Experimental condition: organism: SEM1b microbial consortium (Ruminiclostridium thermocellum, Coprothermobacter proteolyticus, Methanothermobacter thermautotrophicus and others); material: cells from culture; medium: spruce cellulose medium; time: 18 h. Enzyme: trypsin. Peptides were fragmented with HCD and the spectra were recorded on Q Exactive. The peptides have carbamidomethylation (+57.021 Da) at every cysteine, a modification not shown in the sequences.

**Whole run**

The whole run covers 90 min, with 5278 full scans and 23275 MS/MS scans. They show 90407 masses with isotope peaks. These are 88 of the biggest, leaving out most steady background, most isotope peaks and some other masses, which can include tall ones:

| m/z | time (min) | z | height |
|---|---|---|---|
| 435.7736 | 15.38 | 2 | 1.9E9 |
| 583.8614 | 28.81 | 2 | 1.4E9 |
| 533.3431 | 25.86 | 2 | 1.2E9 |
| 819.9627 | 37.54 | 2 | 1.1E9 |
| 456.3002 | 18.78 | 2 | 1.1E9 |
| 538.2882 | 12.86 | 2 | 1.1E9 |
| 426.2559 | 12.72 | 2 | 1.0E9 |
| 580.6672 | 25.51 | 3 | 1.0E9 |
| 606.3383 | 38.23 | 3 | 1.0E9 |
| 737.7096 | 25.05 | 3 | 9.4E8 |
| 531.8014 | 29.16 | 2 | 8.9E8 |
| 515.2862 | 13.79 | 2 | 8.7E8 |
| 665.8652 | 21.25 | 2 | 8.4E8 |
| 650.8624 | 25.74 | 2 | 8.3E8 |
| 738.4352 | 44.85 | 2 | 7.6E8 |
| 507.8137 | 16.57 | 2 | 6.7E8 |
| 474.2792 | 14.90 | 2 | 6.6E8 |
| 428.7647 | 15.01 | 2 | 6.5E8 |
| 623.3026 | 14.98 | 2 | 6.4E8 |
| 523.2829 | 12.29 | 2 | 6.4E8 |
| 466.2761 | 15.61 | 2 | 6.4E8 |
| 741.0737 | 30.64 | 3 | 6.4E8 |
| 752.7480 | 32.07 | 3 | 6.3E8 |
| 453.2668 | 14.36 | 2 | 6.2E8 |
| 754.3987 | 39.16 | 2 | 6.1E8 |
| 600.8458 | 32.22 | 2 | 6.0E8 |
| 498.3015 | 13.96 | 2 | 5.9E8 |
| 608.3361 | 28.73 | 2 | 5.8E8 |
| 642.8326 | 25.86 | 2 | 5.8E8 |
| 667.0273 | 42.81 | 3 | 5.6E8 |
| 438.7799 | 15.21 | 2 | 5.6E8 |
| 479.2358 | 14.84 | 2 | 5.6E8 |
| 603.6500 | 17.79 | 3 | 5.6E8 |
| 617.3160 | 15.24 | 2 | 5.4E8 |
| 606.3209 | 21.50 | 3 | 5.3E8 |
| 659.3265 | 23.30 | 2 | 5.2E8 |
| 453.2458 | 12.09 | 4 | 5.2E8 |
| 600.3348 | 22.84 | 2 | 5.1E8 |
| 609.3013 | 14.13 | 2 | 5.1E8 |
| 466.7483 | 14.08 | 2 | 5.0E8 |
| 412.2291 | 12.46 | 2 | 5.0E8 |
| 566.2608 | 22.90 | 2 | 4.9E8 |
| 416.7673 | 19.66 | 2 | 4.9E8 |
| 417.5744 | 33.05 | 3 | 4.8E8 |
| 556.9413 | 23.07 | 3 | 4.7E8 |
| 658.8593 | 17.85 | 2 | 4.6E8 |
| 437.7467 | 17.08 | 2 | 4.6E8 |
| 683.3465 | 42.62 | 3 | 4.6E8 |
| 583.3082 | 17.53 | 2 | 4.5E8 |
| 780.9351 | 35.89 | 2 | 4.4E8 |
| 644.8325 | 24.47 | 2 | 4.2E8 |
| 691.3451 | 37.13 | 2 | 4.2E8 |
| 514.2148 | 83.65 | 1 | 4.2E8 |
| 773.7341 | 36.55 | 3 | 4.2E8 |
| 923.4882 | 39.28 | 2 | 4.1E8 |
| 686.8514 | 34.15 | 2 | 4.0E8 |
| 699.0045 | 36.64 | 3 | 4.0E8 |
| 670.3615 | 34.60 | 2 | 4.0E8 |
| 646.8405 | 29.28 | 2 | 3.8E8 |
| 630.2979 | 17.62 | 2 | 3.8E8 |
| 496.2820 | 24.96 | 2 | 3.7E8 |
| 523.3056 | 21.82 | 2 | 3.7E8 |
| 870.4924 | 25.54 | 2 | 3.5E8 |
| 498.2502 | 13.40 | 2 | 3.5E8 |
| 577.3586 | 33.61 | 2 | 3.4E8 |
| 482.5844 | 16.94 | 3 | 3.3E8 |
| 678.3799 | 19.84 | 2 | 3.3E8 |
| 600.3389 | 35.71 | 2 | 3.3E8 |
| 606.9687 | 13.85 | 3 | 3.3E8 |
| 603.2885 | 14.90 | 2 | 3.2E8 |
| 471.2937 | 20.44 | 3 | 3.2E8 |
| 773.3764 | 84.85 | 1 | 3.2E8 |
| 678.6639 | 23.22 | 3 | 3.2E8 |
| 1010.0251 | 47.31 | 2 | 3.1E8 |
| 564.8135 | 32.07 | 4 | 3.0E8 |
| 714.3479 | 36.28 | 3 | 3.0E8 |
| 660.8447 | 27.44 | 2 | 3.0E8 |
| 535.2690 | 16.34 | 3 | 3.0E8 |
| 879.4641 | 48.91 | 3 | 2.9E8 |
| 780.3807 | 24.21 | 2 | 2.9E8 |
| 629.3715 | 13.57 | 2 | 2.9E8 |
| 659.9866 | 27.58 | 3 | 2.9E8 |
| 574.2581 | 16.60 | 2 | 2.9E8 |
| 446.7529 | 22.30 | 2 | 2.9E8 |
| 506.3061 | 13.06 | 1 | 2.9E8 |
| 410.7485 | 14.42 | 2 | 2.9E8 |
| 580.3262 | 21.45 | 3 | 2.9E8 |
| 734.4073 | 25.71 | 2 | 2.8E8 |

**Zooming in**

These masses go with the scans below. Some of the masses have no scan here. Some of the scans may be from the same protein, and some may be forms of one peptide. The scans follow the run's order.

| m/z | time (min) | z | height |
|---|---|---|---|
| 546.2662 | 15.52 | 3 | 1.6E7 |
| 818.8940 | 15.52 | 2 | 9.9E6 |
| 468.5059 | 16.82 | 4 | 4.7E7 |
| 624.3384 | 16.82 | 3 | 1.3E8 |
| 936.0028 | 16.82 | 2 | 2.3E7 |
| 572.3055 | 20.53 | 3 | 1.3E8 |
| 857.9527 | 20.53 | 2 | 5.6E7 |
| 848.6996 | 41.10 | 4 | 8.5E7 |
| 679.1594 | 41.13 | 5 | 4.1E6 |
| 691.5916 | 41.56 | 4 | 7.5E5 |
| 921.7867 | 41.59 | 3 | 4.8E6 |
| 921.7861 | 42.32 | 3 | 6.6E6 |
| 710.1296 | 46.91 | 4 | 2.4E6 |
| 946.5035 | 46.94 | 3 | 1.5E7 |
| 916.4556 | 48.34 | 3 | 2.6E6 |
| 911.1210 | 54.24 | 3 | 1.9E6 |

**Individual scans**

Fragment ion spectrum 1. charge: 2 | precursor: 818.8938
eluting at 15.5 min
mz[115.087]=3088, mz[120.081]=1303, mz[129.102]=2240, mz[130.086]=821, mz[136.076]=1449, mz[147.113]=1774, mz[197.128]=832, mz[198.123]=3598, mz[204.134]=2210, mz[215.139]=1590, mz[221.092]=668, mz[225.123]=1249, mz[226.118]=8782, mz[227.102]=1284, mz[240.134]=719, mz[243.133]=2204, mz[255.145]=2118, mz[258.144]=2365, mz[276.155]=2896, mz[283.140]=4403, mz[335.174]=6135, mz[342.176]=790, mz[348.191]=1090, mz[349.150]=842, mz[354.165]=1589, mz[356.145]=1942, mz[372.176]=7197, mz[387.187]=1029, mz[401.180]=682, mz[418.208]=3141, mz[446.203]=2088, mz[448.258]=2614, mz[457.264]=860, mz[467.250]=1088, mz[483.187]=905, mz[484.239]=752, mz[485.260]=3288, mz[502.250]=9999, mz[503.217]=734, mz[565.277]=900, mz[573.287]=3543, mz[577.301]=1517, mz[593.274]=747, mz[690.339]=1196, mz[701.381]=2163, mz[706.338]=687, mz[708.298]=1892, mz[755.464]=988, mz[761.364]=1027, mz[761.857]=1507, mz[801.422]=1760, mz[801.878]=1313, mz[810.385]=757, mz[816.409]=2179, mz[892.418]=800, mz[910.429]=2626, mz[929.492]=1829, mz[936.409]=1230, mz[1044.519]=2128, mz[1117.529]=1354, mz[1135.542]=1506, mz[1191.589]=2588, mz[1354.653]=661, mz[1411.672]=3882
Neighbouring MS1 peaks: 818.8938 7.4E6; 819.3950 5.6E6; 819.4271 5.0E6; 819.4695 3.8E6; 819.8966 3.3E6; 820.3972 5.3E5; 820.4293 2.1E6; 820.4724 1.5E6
Labelled peaks: 120.08 F immonium | 129.10 y1-H2O | 130.09 y1-NH3 | 136.08 Y immonium | 147.11 y1 | 198.12 a2 | 221.09 GY internal | 226.12 b2 | 227.10 PE internal | 255.15 a3 | 258.14 y2-H2O | 276.16 y2 | 283.14 b3 | 349.15 QGY internal | 356.15 PEE internal | 387.19 y3-H2O | 418.21 a4 | 446.20 b4 | 483.19 GYFD internal | 484.24 y4-H2O | 502.25 y4 | 565.28 a5 | 573.29 y5 | 593.27 b5 | 701.38 y6 | 706.34 y12++ | 708.30 b6 | 761.36 y13-H2O++ | 761.86 y13-NH3++ | 810.39 prec-NH3++ | 816.41 y7 | 929.49 y8 | 936.41 b8 | 1044.52 y9 | 1117.53 b10-H2O | 1135.54 b10 | 1191.59 y10 | 1354.65 y11 | 1411.67 y12
Interpretation: PQGYFDIDKAPEEK - high, 99%
Source protein: Elongation factor Tu (tuf, B5Y989, Coprothermobacter proteolyticus)

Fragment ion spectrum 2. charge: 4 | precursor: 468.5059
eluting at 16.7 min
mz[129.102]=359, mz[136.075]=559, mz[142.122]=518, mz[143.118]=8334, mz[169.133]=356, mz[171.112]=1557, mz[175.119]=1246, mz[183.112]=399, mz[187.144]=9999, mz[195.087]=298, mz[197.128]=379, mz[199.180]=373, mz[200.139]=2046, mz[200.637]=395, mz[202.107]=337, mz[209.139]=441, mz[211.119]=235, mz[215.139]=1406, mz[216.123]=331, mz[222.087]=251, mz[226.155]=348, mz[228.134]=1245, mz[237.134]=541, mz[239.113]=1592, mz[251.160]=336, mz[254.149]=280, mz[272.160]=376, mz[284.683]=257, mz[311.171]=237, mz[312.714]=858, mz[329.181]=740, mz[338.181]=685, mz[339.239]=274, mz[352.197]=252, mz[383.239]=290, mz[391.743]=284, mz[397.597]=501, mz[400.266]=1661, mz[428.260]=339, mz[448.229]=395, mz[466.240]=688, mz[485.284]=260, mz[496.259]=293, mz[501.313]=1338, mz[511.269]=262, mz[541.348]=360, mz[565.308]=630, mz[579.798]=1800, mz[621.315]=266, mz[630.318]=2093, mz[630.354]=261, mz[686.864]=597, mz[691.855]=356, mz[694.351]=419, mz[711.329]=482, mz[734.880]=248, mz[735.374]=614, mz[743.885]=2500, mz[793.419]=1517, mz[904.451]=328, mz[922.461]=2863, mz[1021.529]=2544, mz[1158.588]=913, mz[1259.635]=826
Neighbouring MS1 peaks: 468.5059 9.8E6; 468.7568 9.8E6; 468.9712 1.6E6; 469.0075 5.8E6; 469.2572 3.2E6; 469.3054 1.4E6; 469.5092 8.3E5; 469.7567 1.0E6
Labelled peaks: 136.08 Y immonium | 143.12 a2 | 171.11 b2 | 175.12 y1 | 187.14 IT-CO internal | 197.13 IT-H2O internal | 200.14 IN-CO internal | 200.64 y3++ | 209.14 HV-CO internal | 211.12 TH-CO internal | 215.14 IT internal | 226.16 PK internal | 228.13 IN internal | 237.13 HV internal | 239.11 TH internal | 251.16 y4++ | 254.15 b3-H2O | 272.16 b3 | 311.17 TIN-H2O internal | 329.18 TIN internal | 338.18 THV internal | 352.20 ITH internal | 383.24 y3-NH3 | 400.27 y3 | 466.24 NITH internal | 496.26 y12+++ | 501.31 y4 | 511.27 y8++ | 579.80 y9++ | 621.32 y10-H2O++ | 630.32 y10++ | 630.35 y5 | 686.86 y11++ | 734.88 y12-H2O++ | 735.37 y12-NH3++ | 743.89 y12++ | 793.42 y6 | 904.45 y7-H2O | 922.46 y7 | 1021.53 y8 | 1158.59 y9 | 1259.64 y10
Interpretation: GITINITHVEYETPKR - high, 99%
Source protein: Elongation factor Tu (tuf, B5Y989, Coprothermobacter proteolyticus)

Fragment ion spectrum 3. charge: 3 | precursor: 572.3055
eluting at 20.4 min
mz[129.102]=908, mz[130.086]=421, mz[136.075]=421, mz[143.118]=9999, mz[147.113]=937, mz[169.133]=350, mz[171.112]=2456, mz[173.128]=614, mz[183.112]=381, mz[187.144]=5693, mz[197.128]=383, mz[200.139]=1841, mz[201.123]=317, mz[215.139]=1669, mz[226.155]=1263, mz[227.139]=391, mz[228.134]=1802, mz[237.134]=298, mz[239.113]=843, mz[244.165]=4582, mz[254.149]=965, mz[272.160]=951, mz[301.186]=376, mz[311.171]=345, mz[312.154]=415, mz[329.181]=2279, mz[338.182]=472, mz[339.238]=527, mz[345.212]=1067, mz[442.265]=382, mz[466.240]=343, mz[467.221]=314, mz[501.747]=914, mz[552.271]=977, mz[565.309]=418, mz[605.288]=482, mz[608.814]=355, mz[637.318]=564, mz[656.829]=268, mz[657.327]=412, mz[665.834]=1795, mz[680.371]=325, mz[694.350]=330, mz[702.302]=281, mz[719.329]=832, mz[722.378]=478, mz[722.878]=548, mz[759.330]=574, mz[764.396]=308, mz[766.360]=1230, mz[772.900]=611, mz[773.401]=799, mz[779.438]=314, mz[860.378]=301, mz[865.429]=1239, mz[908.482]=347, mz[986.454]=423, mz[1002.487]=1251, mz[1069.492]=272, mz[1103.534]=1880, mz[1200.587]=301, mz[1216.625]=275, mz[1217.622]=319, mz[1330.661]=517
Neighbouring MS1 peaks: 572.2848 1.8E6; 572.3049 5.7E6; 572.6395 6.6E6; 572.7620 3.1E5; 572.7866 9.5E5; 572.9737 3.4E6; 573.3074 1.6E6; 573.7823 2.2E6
Against scan 2, the neutral mass is about 156.10 Da lighter. Recurring here: that scan's b2 and b3. Moved by the same mass: that scan's y3 to 244.17 (y2 here), y4 to 345.21 (y3 here), y6 to 637.32 (y5 here), y7 to 766.36 (y6 here), y8 to 865.43 (y7 here).
Labelled peaks: 129.10 y1-H2O | 130.09 y1-NH3 | 136.08 Y immonium | 143.12 a2 | 147.11 y1 | 171.11 b2 | 187.14 IT-CO internal | 197.13 IT-H2O internal | 200.14 IN-CO internal | 215.14 IT internal | 226.16 y2-H2O | 227.14 y2-NH3 | 228.13 IN internal | 237.13 HV internal | 239.11 TH internal | 244.17 y2 | 254.15 b3-H2O | 272.16 b3 | 311.17 TIN-H2O internal | 329.18 TIN internal | 338.18 THV internal | 345.21 y3 | 442.27 ITIN internal | 466.24 NITH internal | 467.22 THVE internal | 501.75 y8++ | 552.27 y9++ | 608.81 y10++ | 637.32 y5 | 656.83 y11-H2O++ | 657.33 y11-NH3++ | 665.83 y11++ | 722.38 y12++ | 722.88 y12++ 13C | 766.36 y6 | 772.90 y13++ | 773.40 y13++ 13C | 865.43 y7 | 1002.49 y8 | 1103.53 y9 | 1216.63 y10 | 1217.62 y10 13C | 1330.66 y11
Interpretation: GITINITHVEYETPK - high, 99%
Source protein: Elongation factor Tu (tuf, B5Y989, Coprothermobacter proteolyticus)

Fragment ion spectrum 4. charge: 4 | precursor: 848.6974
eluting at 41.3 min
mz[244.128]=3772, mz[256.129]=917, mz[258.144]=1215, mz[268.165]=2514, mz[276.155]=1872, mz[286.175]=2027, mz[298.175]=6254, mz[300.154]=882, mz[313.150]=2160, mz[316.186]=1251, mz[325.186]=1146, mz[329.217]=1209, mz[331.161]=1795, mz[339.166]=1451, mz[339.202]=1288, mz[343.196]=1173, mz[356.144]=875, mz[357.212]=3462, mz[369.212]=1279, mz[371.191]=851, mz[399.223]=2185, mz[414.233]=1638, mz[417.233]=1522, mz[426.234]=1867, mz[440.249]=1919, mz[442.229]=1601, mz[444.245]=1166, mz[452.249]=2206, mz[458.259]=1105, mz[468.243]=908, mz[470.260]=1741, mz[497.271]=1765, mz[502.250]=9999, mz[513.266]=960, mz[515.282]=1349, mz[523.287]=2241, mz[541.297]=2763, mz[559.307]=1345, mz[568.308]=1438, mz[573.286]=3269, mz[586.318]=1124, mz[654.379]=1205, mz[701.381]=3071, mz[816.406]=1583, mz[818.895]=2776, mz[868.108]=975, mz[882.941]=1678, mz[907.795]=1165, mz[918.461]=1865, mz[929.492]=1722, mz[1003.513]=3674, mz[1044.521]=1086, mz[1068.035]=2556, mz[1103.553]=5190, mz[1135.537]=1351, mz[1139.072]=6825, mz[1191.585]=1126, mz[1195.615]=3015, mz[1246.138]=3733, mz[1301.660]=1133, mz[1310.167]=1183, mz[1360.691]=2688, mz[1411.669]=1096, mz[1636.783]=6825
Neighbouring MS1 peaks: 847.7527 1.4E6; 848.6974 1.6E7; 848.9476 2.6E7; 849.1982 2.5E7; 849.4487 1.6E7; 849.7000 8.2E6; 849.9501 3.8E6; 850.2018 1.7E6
Compared with scan 1, this peptide measures about 1754.99 Da heavier. Shared peaks include that scan's y4, y5, y6, y7, y8, y9, y10 and y12.
Labelled peaks: 244.13 DK internal | 258.14 y2-H2O | 268.17 LTA-H2O internal | 276.16 y2 | 286.18 LTA internal | 298.18 b3-H2O | 300.15 EGL internal | 313.15 TQT-H2O internal | 316.19 b3 | 325.19 ITQ-H2O internal | 331.16 TQT internal | 343.20 ITQ internal | 356.14 PEE internal | 357.21 IDK internal | 371.19 AEGL internal | 399.22 b4-H2O | 414.23 AITQ internal | 417.23 b4 | 426.23 KAPE internal | 444.25 ITQT internal | 470.26 b5-H2O | 502.25 y4 | 541.30 b6-H2O | 559.31 b6 | 573.29 y5 | 654.38 b7-H2O | 701.38 y6 | 816.41 y7 | 818.90 y14++ | 882.94 y15++ | 918.46 y16++ | 929.49 y8 | 1003.51 y18++ | 1044.52 y9 | 1068.04 y19++ | 1103.55 y20++ | 1139.07 y21++ | 1191.59 y10 | 1195.62 y22++ | 1246.14 y23++ | 1301.66 y24-NH3++ | 1310.17 y24++ | 1360.69 y25++ | 1411.67 y12 | 1636.78 y14
Interpretation: TTLTAAITQTLAAEGLAKPQGYFDIDKAPEEK - high, 99%
Source protein: Elongation factor Tu (tuf, B5Y989, Coprothermobacter proteolyticus)

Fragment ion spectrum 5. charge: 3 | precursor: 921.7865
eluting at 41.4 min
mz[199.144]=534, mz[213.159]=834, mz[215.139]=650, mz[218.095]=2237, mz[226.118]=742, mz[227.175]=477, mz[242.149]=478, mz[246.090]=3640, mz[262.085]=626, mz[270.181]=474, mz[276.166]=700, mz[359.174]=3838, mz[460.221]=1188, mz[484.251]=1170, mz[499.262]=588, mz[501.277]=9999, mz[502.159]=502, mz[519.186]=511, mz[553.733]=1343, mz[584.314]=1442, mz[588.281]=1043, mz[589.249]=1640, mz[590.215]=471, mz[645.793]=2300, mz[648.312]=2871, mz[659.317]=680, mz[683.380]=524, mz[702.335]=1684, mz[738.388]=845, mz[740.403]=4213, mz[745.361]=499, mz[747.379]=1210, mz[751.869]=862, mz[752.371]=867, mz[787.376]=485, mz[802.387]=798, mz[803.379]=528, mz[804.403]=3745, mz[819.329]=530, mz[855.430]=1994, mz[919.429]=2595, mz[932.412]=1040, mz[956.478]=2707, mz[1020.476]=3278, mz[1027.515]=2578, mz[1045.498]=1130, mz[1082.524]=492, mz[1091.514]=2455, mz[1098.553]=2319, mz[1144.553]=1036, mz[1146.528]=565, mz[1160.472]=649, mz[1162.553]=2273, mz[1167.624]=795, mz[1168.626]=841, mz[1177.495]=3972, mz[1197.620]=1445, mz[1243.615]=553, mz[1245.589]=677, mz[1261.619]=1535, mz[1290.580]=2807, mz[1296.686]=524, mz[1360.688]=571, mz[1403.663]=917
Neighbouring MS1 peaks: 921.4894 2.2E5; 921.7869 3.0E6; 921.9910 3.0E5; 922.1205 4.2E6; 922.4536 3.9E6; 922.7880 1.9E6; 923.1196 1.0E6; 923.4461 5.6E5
Labelled peaks: 199.14 VV internal | 213.16 LV internal | 215.14 IT internal | 218.10 a2 | 226.12 PQ internal | 227.18 IL internal | 242.15 GAI internal | 246.09 b2 | 270.18 VVA internal | 276.17 y2 | 359.17 b3 | 460.22 b4 | 484.25 y4-NH3 | 501.28 y4 | 584.31 y5-CH4SO | 588.28 b6 | 648.31 y5 | 659.32 b7 | 683.38 y6-CH4SO | 740.40 y7-CH4SO | 747.38 y6 | 787.38 b8 | 804.40 y7 | 855.43 y8-CH4SO | 919.43 y8 | 956.48 y9-CH4SO | 1020.48 y9 | 1027.52 y10-CH4SO | 1091.51 y10 | 1098.55 y11-CH4SO | 1160.47 b12-NH3 | 1162.55 y11 | 1177.50 b12 | 1197.62 y12-CH4SO | 1243.62 y12-H2O | 1261.62 y12 | 1290.58 b13 | 1296.69 y13-CH4SO | 1360.69 y13 | 1403.66 b14
Interpretation: NMITGAAQM[Oxidation]DGAILVVAATDGVM[Oxidation]PQTR - high, 99%
Source protein: Elongation factor Tu (tuf, B5Y989, Coprothermobacter proteolyticus)

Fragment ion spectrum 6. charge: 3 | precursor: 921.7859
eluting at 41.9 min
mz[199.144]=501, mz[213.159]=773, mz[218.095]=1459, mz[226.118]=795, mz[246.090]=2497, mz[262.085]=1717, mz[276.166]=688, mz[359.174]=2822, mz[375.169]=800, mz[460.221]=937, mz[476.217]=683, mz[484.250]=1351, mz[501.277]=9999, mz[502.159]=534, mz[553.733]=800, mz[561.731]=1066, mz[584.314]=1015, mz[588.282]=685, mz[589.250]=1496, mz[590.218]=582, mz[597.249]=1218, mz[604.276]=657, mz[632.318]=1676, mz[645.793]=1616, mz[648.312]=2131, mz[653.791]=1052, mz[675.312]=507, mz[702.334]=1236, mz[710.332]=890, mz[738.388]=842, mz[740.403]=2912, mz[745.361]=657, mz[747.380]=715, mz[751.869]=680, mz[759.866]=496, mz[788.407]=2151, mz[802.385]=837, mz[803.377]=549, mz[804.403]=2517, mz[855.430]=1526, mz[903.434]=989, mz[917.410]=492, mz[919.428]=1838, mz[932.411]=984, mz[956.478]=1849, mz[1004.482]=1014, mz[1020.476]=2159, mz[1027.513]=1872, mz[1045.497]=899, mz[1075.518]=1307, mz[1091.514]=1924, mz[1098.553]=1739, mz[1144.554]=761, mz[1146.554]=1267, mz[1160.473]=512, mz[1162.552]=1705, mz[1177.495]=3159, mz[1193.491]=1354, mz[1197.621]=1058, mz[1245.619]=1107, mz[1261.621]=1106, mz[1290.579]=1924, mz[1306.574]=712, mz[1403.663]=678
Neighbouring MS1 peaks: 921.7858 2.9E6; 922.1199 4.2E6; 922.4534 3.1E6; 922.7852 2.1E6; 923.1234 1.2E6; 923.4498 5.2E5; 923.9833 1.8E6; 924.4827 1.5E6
Same precursor as scan 5 and at about the same time. A modification may sit on another residue here, which would move the fragments between the two sites. The peaks in common include scan 5's y5, y6, y7, y8, y9, y10, y11 and y12.
Labelled peaks: 199.14 VV internal | 213.16 LV internal | 226.12 PQ internal | 262.09 b2 | 276.17 y2 | 375.17 b3 | 460.22 y8++ | 476.22 b4 | 484.25 y4-NH3 | 501.28 y4 | 584.31 y5-CH4SO | 604.28 b6 | 648.31 y5 | 675.31 b7 | 740.40 y7-CH4SO | 747.38 y6 | 803.38 b8 | 804.40 y7 | 855.43 y8-CH4SO | 919.43 y8 | 956.48 y9-CH4SO | 1020.48 y9 | 1027.51 y10-CH4SO | 1091.51 y10 | 1098.55 y11-CH4SO | 1160.47 b12-NH3 | 1162.55 y11 | 1177.50 b12 | 1197.62 y12-CH4SO | 1261.62 y12 | 1290.58 b13 | 1403.66 b14
Interpretation: NM[Oxidation]ITGAAQMDGAILVVAATDGVM[Oxidation]PQTR - high, 98%
Source protein: Elongation factor Tu (tuf, B5Y989, Coprothermobacter proteolyticus)

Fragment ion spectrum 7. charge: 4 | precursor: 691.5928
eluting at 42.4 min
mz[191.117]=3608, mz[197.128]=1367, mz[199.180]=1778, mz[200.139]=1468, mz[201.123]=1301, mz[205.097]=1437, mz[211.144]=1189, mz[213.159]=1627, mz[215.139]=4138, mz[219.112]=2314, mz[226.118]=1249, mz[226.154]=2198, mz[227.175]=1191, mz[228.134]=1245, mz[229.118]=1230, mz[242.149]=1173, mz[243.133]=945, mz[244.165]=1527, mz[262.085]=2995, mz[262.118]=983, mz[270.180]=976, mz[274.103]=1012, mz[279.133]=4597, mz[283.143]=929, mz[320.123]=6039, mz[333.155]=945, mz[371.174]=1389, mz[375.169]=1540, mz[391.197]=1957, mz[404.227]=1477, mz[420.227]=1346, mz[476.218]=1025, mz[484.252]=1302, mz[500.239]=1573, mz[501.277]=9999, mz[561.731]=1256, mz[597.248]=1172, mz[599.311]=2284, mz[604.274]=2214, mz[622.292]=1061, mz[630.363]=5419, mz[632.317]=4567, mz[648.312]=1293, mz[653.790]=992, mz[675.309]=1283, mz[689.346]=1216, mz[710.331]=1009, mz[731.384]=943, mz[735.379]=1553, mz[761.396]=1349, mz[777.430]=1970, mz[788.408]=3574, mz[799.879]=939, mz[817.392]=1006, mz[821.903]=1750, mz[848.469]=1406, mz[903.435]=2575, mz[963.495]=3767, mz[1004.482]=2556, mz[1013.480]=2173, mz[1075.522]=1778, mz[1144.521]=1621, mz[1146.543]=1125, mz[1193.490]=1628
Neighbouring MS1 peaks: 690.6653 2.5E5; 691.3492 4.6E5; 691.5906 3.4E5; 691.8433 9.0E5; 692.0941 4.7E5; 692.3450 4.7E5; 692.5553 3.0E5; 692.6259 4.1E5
Same neutral mass as scan 6, in a different charge state and at about the same time. A modification may sit on another residue here, which would move the fragments between the two sites. The peaks in common include that scan's b2, b3, b4, b6, b7 and y4.
Labelled peaks: 242.15 GAI internal | 262.09 b2 | 270.18 VVA internal | 274.10 TDG internal | 375.17 b3 | 404.23 y3 | 476.22 b4 | 484.25 y4-NH3 | 501.28 y4 | 604.27 b6 | 632.32 y5 | 675.31 b7 | 731.38 y6 | 788.41 y7 | 903.44 y8 | 1004.48 y9 | 1075.52 y10 | 1193.49 b12
Interpretation: NM[Oxidation]ITGAAQM[Oxidation]DGAILVVAATDGVMPQTR - high, 99%
Source protein: Elongation factor Tu (tuf, B5Y989, Coprothermobacter proteolyticus)

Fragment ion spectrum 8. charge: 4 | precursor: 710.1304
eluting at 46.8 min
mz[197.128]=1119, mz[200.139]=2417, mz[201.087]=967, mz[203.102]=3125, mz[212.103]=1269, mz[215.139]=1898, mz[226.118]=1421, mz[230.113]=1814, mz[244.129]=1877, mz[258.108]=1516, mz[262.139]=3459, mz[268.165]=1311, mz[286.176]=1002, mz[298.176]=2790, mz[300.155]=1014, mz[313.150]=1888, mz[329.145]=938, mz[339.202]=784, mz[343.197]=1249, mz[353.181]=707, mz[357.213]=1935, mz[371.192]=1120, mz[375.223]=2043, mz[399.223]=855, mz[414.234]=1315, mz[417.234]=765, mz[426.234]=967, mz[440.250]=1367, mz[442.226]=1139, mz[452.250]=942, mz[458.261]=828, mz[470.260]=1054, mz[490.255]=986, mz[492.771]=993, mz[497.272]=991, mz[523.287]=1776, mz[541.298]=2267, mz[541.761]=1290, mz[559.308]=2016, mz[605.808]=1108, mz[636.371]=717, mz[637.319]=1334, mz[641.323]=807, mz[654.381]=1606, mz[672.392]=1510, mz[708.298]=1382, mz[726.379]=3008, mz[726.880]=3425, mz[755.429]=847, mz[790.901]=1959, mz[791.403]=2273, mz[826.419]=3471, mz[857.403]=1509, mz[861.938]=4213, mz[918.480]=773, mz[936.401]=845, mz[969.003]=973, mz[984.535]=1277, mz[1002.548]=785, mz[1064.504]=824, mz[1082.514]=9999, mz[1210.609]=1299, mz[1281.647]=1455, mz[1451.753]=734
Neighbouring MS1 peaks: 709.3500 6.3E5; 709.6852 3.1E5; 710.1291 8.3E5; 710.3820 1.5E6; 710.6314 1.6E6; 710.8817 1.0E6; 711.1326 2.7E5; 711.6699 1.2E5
Compared with scan 4, this peptide measures about 554.27 Da lighter. Recurring here: that scan's b4 and b6. Shifted by that mass: that scan's y7 to 262.14 (y2 here), y8 to 375.22 (y3 here), y9 to 490.26 (y4 here), y10 to 637.32 (y5 here), y12 to 857.40 (y7 here).
Labelled peaks: 197.13 TL-H2O internal | 200.14 AK internal | 201.09 AE internal | 203.10 b2 | 212.10 TQ-H2O internal | 215.14 TL internal | 226.12 PQ internal | 230.11 TQ internal | 244.13 y2-H2O | 258.11 AEG internal | 262.14 y2 | 268.17 LTA-H2O internal | 286.18 LTA internal | 298.18 b3-H2O | 300.16 EGL internal | 329.15 AAEG internal | 343.20 ITQ internal | 357.21 y3-H2O | 371.19 AEGL internal | 375.22 y3 | 399.22 b4-H2O | 414.23 AITQ internal | 417.23 b4 | 470.26 b5-H2O | 490.26 y4 | 541.30 b6-H2O | 541.76 y9++ | 559.31 b6 | 605.81 y10++ | 637.32 y5 | 641.32 y11++ | 654.38 b7-H2O | 672.39 b7 | 708.30 PQGYFD internal | 726.38 y13++ | 726.88 y13++ 13C | 755.43 b8-H2O | 790.90 y14++ | 791.40 y14++ 13C | 826.42 y15++ | 857.40 y7 | 861.94 y16++ | 918.48 y17++ | 969.00 y18++ | 984.54 b10-H2O | 1002.55 b10 | 1064.50 y9-H2O | 1082.51 y9 | 1210.61 y10 | 1281.65 y11 | 1451.75 y13
Interpretation: TTLTAAITQTLAAEGLAKPQGYFDIDK - high, 99%
Source protein: Elongation factor Tu (tuf, B5Y989, Coprothermobacter proteolyticus)

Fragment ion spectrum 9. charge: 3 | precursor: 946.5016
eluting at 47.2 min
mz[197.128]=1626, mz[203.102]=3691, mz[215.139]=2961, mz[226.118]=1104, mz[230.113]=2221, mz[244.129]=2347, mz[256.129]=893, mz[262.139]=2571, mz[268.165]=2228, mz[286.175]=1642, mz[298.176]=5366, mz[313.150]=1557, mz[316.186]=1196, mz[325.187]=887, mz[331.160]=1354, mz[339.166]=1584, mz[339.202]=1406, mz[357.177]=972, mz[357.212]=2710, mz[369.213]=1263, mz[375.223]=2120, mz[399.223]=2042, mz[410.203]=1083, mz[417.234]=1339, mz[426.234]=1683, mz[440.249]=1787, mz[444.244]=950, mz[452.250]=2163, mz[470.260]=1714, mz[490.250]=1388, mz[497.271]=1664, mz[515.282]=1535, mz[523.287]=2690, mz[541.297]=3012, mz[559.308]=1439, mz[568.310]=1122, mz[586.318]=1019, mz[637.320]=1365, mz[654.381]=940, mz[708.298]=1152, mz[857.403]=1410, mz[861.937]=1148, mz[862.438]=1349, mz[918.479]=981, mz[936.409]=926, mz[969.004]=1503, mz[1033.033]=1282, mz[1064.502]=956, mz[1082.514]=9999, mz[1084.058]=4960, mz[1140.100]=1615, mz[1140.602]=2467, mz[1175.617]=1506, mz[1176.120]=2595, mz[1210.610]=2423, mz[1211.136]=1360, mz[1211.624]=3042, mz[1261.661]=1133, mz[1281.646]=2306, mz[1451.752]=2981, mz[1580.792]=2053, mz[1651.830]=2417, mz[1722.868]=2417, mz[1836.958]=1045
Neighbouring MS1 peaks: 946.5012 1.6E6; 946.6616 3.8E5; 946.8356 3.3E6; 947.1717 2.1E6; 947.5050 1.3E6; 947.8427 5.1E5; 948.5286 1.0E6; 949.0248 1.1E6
The same neutral mass as scan 8, in a different charge state and at about the same time. Recurring here: that scan's y7, y9, y10, y11, y13, y16++, y17++ and y18++.
Labelled peaks: 197.13 TL-H2O internal | 203.10 b2 | 215.14 TL internal | 226.12 PQ internal | 230.11 TQ internal | 244.13 y2-H2O | 262.14 y2 | 268.17 LTA-H2O internal | 286.18 LTA internal | 298.18 b3-H2O | 313.15 TQT-H2O internal | 316.19 b3 | 331.16 TQT internal | 357.21 y3-H2O | 375.22 y3 | 399.22 b4-H2O | 417.23 b4 | 444.24 ITQT internal | 470.26 b5-H2O | 490.25 y4 | 541.30 b6-H2O | 559.31 b6 | 637.32 y5 | 654.38 b7-H2O | 708.30 PQGYFD internal | 857.40 y7 | 861.94 y16++ | 862.44 y16++ 13C | 918.48 y17++ | 969.00 y18++ | 1033.03 y19++ | 1064.50 y9-H2O | 1082.51 y9 | 1140.10 y21++ | 1140.60 y21++ 13C | 1175.62 y22++ | 1176.12 y22++ 13C | 1210.61 y10 | 1211.14 y23++ | 1261.66 y24++ | 1281.65 y11 | 1451.75 y13 | 1580.79 y14 | 1651.83 y15 | 1722.87 y16
Interpretation: TTLTAAITQTLAAEGLAKPQGYFDIDK - high, 99%
Source protein: Elongation factor Tu (tuf, B5Y989, Coprothermobacter proteolyticus)

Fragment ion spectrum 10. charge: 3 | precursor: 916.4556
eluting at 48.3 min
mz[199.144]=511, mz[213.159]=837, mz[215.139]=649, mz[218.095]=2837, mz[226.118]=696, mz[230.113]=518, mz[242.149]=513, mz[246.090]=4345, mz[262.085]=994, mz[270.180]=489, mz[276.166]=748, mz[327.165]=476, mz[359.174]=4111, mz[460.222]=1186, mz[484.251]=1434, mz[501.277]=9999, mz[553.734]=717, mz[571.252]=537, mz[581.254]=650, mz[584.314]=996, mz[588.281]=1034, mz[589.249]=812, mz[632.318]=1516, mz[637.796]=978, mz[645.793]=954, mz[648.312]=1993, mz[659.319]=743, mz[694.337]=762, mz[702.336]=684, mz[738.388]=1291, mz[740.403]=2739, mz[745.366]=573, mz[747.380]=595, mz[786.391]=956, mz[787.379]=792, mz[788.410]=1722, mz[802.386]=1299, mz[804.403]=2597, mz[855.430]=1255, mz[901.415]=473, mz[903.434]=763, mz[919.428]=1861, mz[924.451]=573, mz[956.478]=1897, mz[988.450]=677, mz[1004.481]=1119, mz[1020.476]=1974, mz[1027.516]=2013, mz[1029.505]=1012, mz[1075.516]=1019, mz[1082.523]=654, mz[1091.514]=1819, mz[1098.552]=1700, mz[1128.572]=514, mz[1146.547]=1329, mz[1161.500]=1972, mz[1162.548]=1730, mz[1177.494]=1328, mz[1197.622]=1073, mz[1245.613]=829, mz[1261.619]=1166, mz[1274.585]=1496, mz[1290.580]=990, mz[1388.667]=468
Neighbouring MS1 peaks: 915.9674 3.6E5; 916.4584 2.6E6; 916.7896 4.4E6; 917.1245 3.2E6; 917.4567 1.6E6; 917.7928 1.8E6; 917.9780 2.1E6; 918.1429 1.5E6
Compared with scan 6, this peptide measures about 15.99 Da lighter. The peaks in common include that scan's y5, y6, y7, y8, y9, y10, y11 and y12. Moved by the same mass: that scan's b2 to 246.09, b3 to 359.17, b4 to 460.22, b6 to 588.28, b7 to 659.32.
Labelled peaks: 199.14 VV internal | 213.16 LV internal | 215.14 IT internal | 218.10 a2 | 226.12 PQ internal | 230.11 QT internal | 242.15 GAI internal | 246.09 b2 | 270.18 VVA internal | 276.17 y2 | 327.17 PQT internal | 359.17 b3 | 460.22 b4 | 484.25 y4-NH3 | 501.28 y4 | 571.25 b6-NH3 | 584.31 y5-CH4SO | 588.28 b6 | 648.31 y5 | 659.32 b7 | 740.40 y7-CH4SO | 747.38 y6 | 786.39 y7-H2O | 787.38 b8 | 804.40 y7 | 855.43 y8-CH4SO | 901.42 y8-H2O | 919.43 y8 | 956.48 y9-CH4SO | 1020.48 y9 | 1027.52 y10-CH4SO | 1091.51 y10 | 1098.55 y11-CH4SO | 1161.50 b12 | 1162.55 y11 | 1197.62 y12-CH4SO | 1261.62 y12 | 1274.59 b13
Interpretation: NMITGAAQMDGAILVVAATDGVM[Oxidation]PQTR - high, 99%
Source protein: Elongation factor Tu (tuf, B5Y989, Coprothermobacter proteolyticus)

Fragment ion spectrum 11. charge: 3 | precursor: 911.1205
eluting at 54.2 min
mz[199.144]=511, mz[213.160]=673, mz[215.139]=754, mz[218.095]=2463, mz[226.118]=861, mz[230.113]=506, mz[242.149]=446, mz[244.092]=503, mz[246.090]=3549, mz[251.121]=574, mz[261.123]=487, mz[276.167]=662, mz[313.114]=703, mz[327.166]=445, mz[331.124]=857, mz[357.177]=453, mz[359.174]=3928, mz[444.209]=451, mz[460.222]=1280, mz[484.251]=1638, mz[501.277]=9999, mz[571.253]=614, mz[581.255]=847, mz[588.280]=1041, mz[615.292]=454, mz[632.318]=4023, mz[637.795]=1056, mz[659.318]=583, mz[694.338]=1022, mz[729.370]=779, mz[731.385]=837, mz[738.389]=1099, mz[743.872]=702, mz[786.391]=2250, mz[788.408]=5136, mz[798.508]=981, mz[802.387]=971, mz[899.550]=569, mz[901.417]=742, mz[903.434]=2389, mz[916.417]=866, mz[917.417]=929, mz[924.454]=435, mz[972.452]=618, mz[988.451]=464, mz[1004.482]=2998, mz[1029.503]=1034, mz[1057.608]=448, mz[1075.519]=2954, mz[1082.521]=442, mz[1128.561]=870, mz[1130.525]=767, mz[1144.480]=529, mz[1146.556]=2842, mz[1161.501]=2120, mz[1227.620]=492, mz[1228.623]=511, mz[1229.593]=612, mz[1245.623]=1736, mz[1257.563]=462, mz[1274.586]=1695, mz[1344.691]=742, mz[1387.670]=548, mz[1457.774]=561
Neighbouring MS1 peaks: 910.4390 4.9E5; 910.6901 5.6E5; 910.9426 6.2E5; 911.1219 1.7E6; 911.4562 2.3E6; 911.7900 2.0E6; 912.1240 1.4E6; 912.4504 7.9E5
Against scan 10, the neutral mass is about 16.01 Da lighter. Recurring here: that scan's b3, b4, b6, b7, b12, b13, y2 and y4. Shifted by that mass: scan 10's y5 to 632.32, y6 to 731.39, y7 to 788.41, y8 to 903.43, y9 to 1004.48.
Labelled peaks: 199.14 VV internal | 213.16 LV internal | 215.14 IT internal | 218.10 a2 | 226.12 PQ internal | 230.11 QT internal | 242.15 GAI internal | 244.09 DGA internal | 246.09 b2 | 276.17 y2 | 327.17 PQT internal | 357.18 DGAI internal | 359.17 b3 | 460.22 b4 | 484.25 y4-NH3 | 501.28 y4 | 571.25 b6-NH3 | 588.28 b6 | 615.29 y5-NH3 | 632.32 y5 | 659.32 b7 | 731.39 y6 | 788.41 y7 | 903.43 y8 | 1004.48 y9 | 1075.52 y10 | 1144.48 b12-NH3 | 1146.56 y11 | 1161.50 b12 | 1227.62 y12-H2O | 1228.62 y12-H2O 13C | 1245.62 y12 | 1257.56 b13-NH3 | 1274.59 b13 | 1344.69 y13 | 1387.67 b14 | 1457.77 y14
Interpretation: NMITGAAQMDGAILVVAATDGVMPQTR - high, 99%
Source protein: Elongation factor Tu (tuf, B5Y989, Coprothermobacter proteolyticus)

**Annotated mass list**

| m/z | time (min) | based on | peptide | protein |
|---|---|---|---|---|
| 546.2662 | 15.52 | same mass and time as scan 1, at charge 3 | PQGYFDIDKAPEEK | tuf |
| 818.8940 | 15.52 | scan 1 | PQGYFDIDKAPEEK | tuf |
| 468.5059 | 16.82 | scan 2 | GITINITHVEYETPKR | tuf |
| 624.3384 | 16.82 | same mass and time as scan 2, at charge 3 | GITINITHVEYETPKR | tuf |
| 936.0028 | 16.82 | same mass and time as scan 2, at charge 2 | GITINITHVEYETPKR | tuf |
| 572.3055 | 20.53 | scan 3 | GITINITHVEYETPK | tuf |
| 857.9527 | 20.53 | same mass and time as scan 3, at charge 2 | GITINITHVEYETPK | tuf |
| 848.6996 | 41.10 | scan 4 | TTLTAAITQTLAAEGLAKPQGYFDIDKAPEEK | tuf |
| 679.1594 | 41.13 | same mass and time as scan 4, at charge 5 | TTLTAAITQTLAAEGLAKPQGYFDIDKAPEEK | tuf |
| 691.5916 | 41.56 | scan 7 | NM[Oxidation]ITGAAQM[Oxidation]DGAILVVAATDGVMPQTR | tuf |
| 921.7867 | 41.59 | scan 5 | NMITGAAQM[Oxidation]DGAILVVAATDGVM[Oxidation]PQTR | tuf |
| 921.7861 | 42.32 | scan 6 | NM[Oxidation]ITGAAQMDGAILVVAATDGVM[Oxidation]PQTR | tuf |
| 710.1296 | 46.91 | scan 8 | TTLTAAITQTLAAEGLAKPQGYFDIDK | tuf |
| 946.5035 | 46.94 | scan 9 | TTLTAAITQTLAAEGLAKPQGYFDIDK | tuf |
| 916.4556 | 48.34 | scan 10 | NMITGAAQMDGAILVVAATDGVM[Oxidation]PQTR | tuf |
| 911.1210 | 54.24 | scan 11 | NMITGAAQMDGAILVVAATDGVMPQTR | tuf |

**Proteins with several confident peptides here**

- Scans 1, 2, 3, 4, 5, 6, 7, 8, 9, 10 and 11: 6 peptides of Elongation factor Tu (tuf, B5Y989, Coprothermobacter proteolyticus). These scans cover residues 26-57, 60-75 and 91-117 of its 405 residues.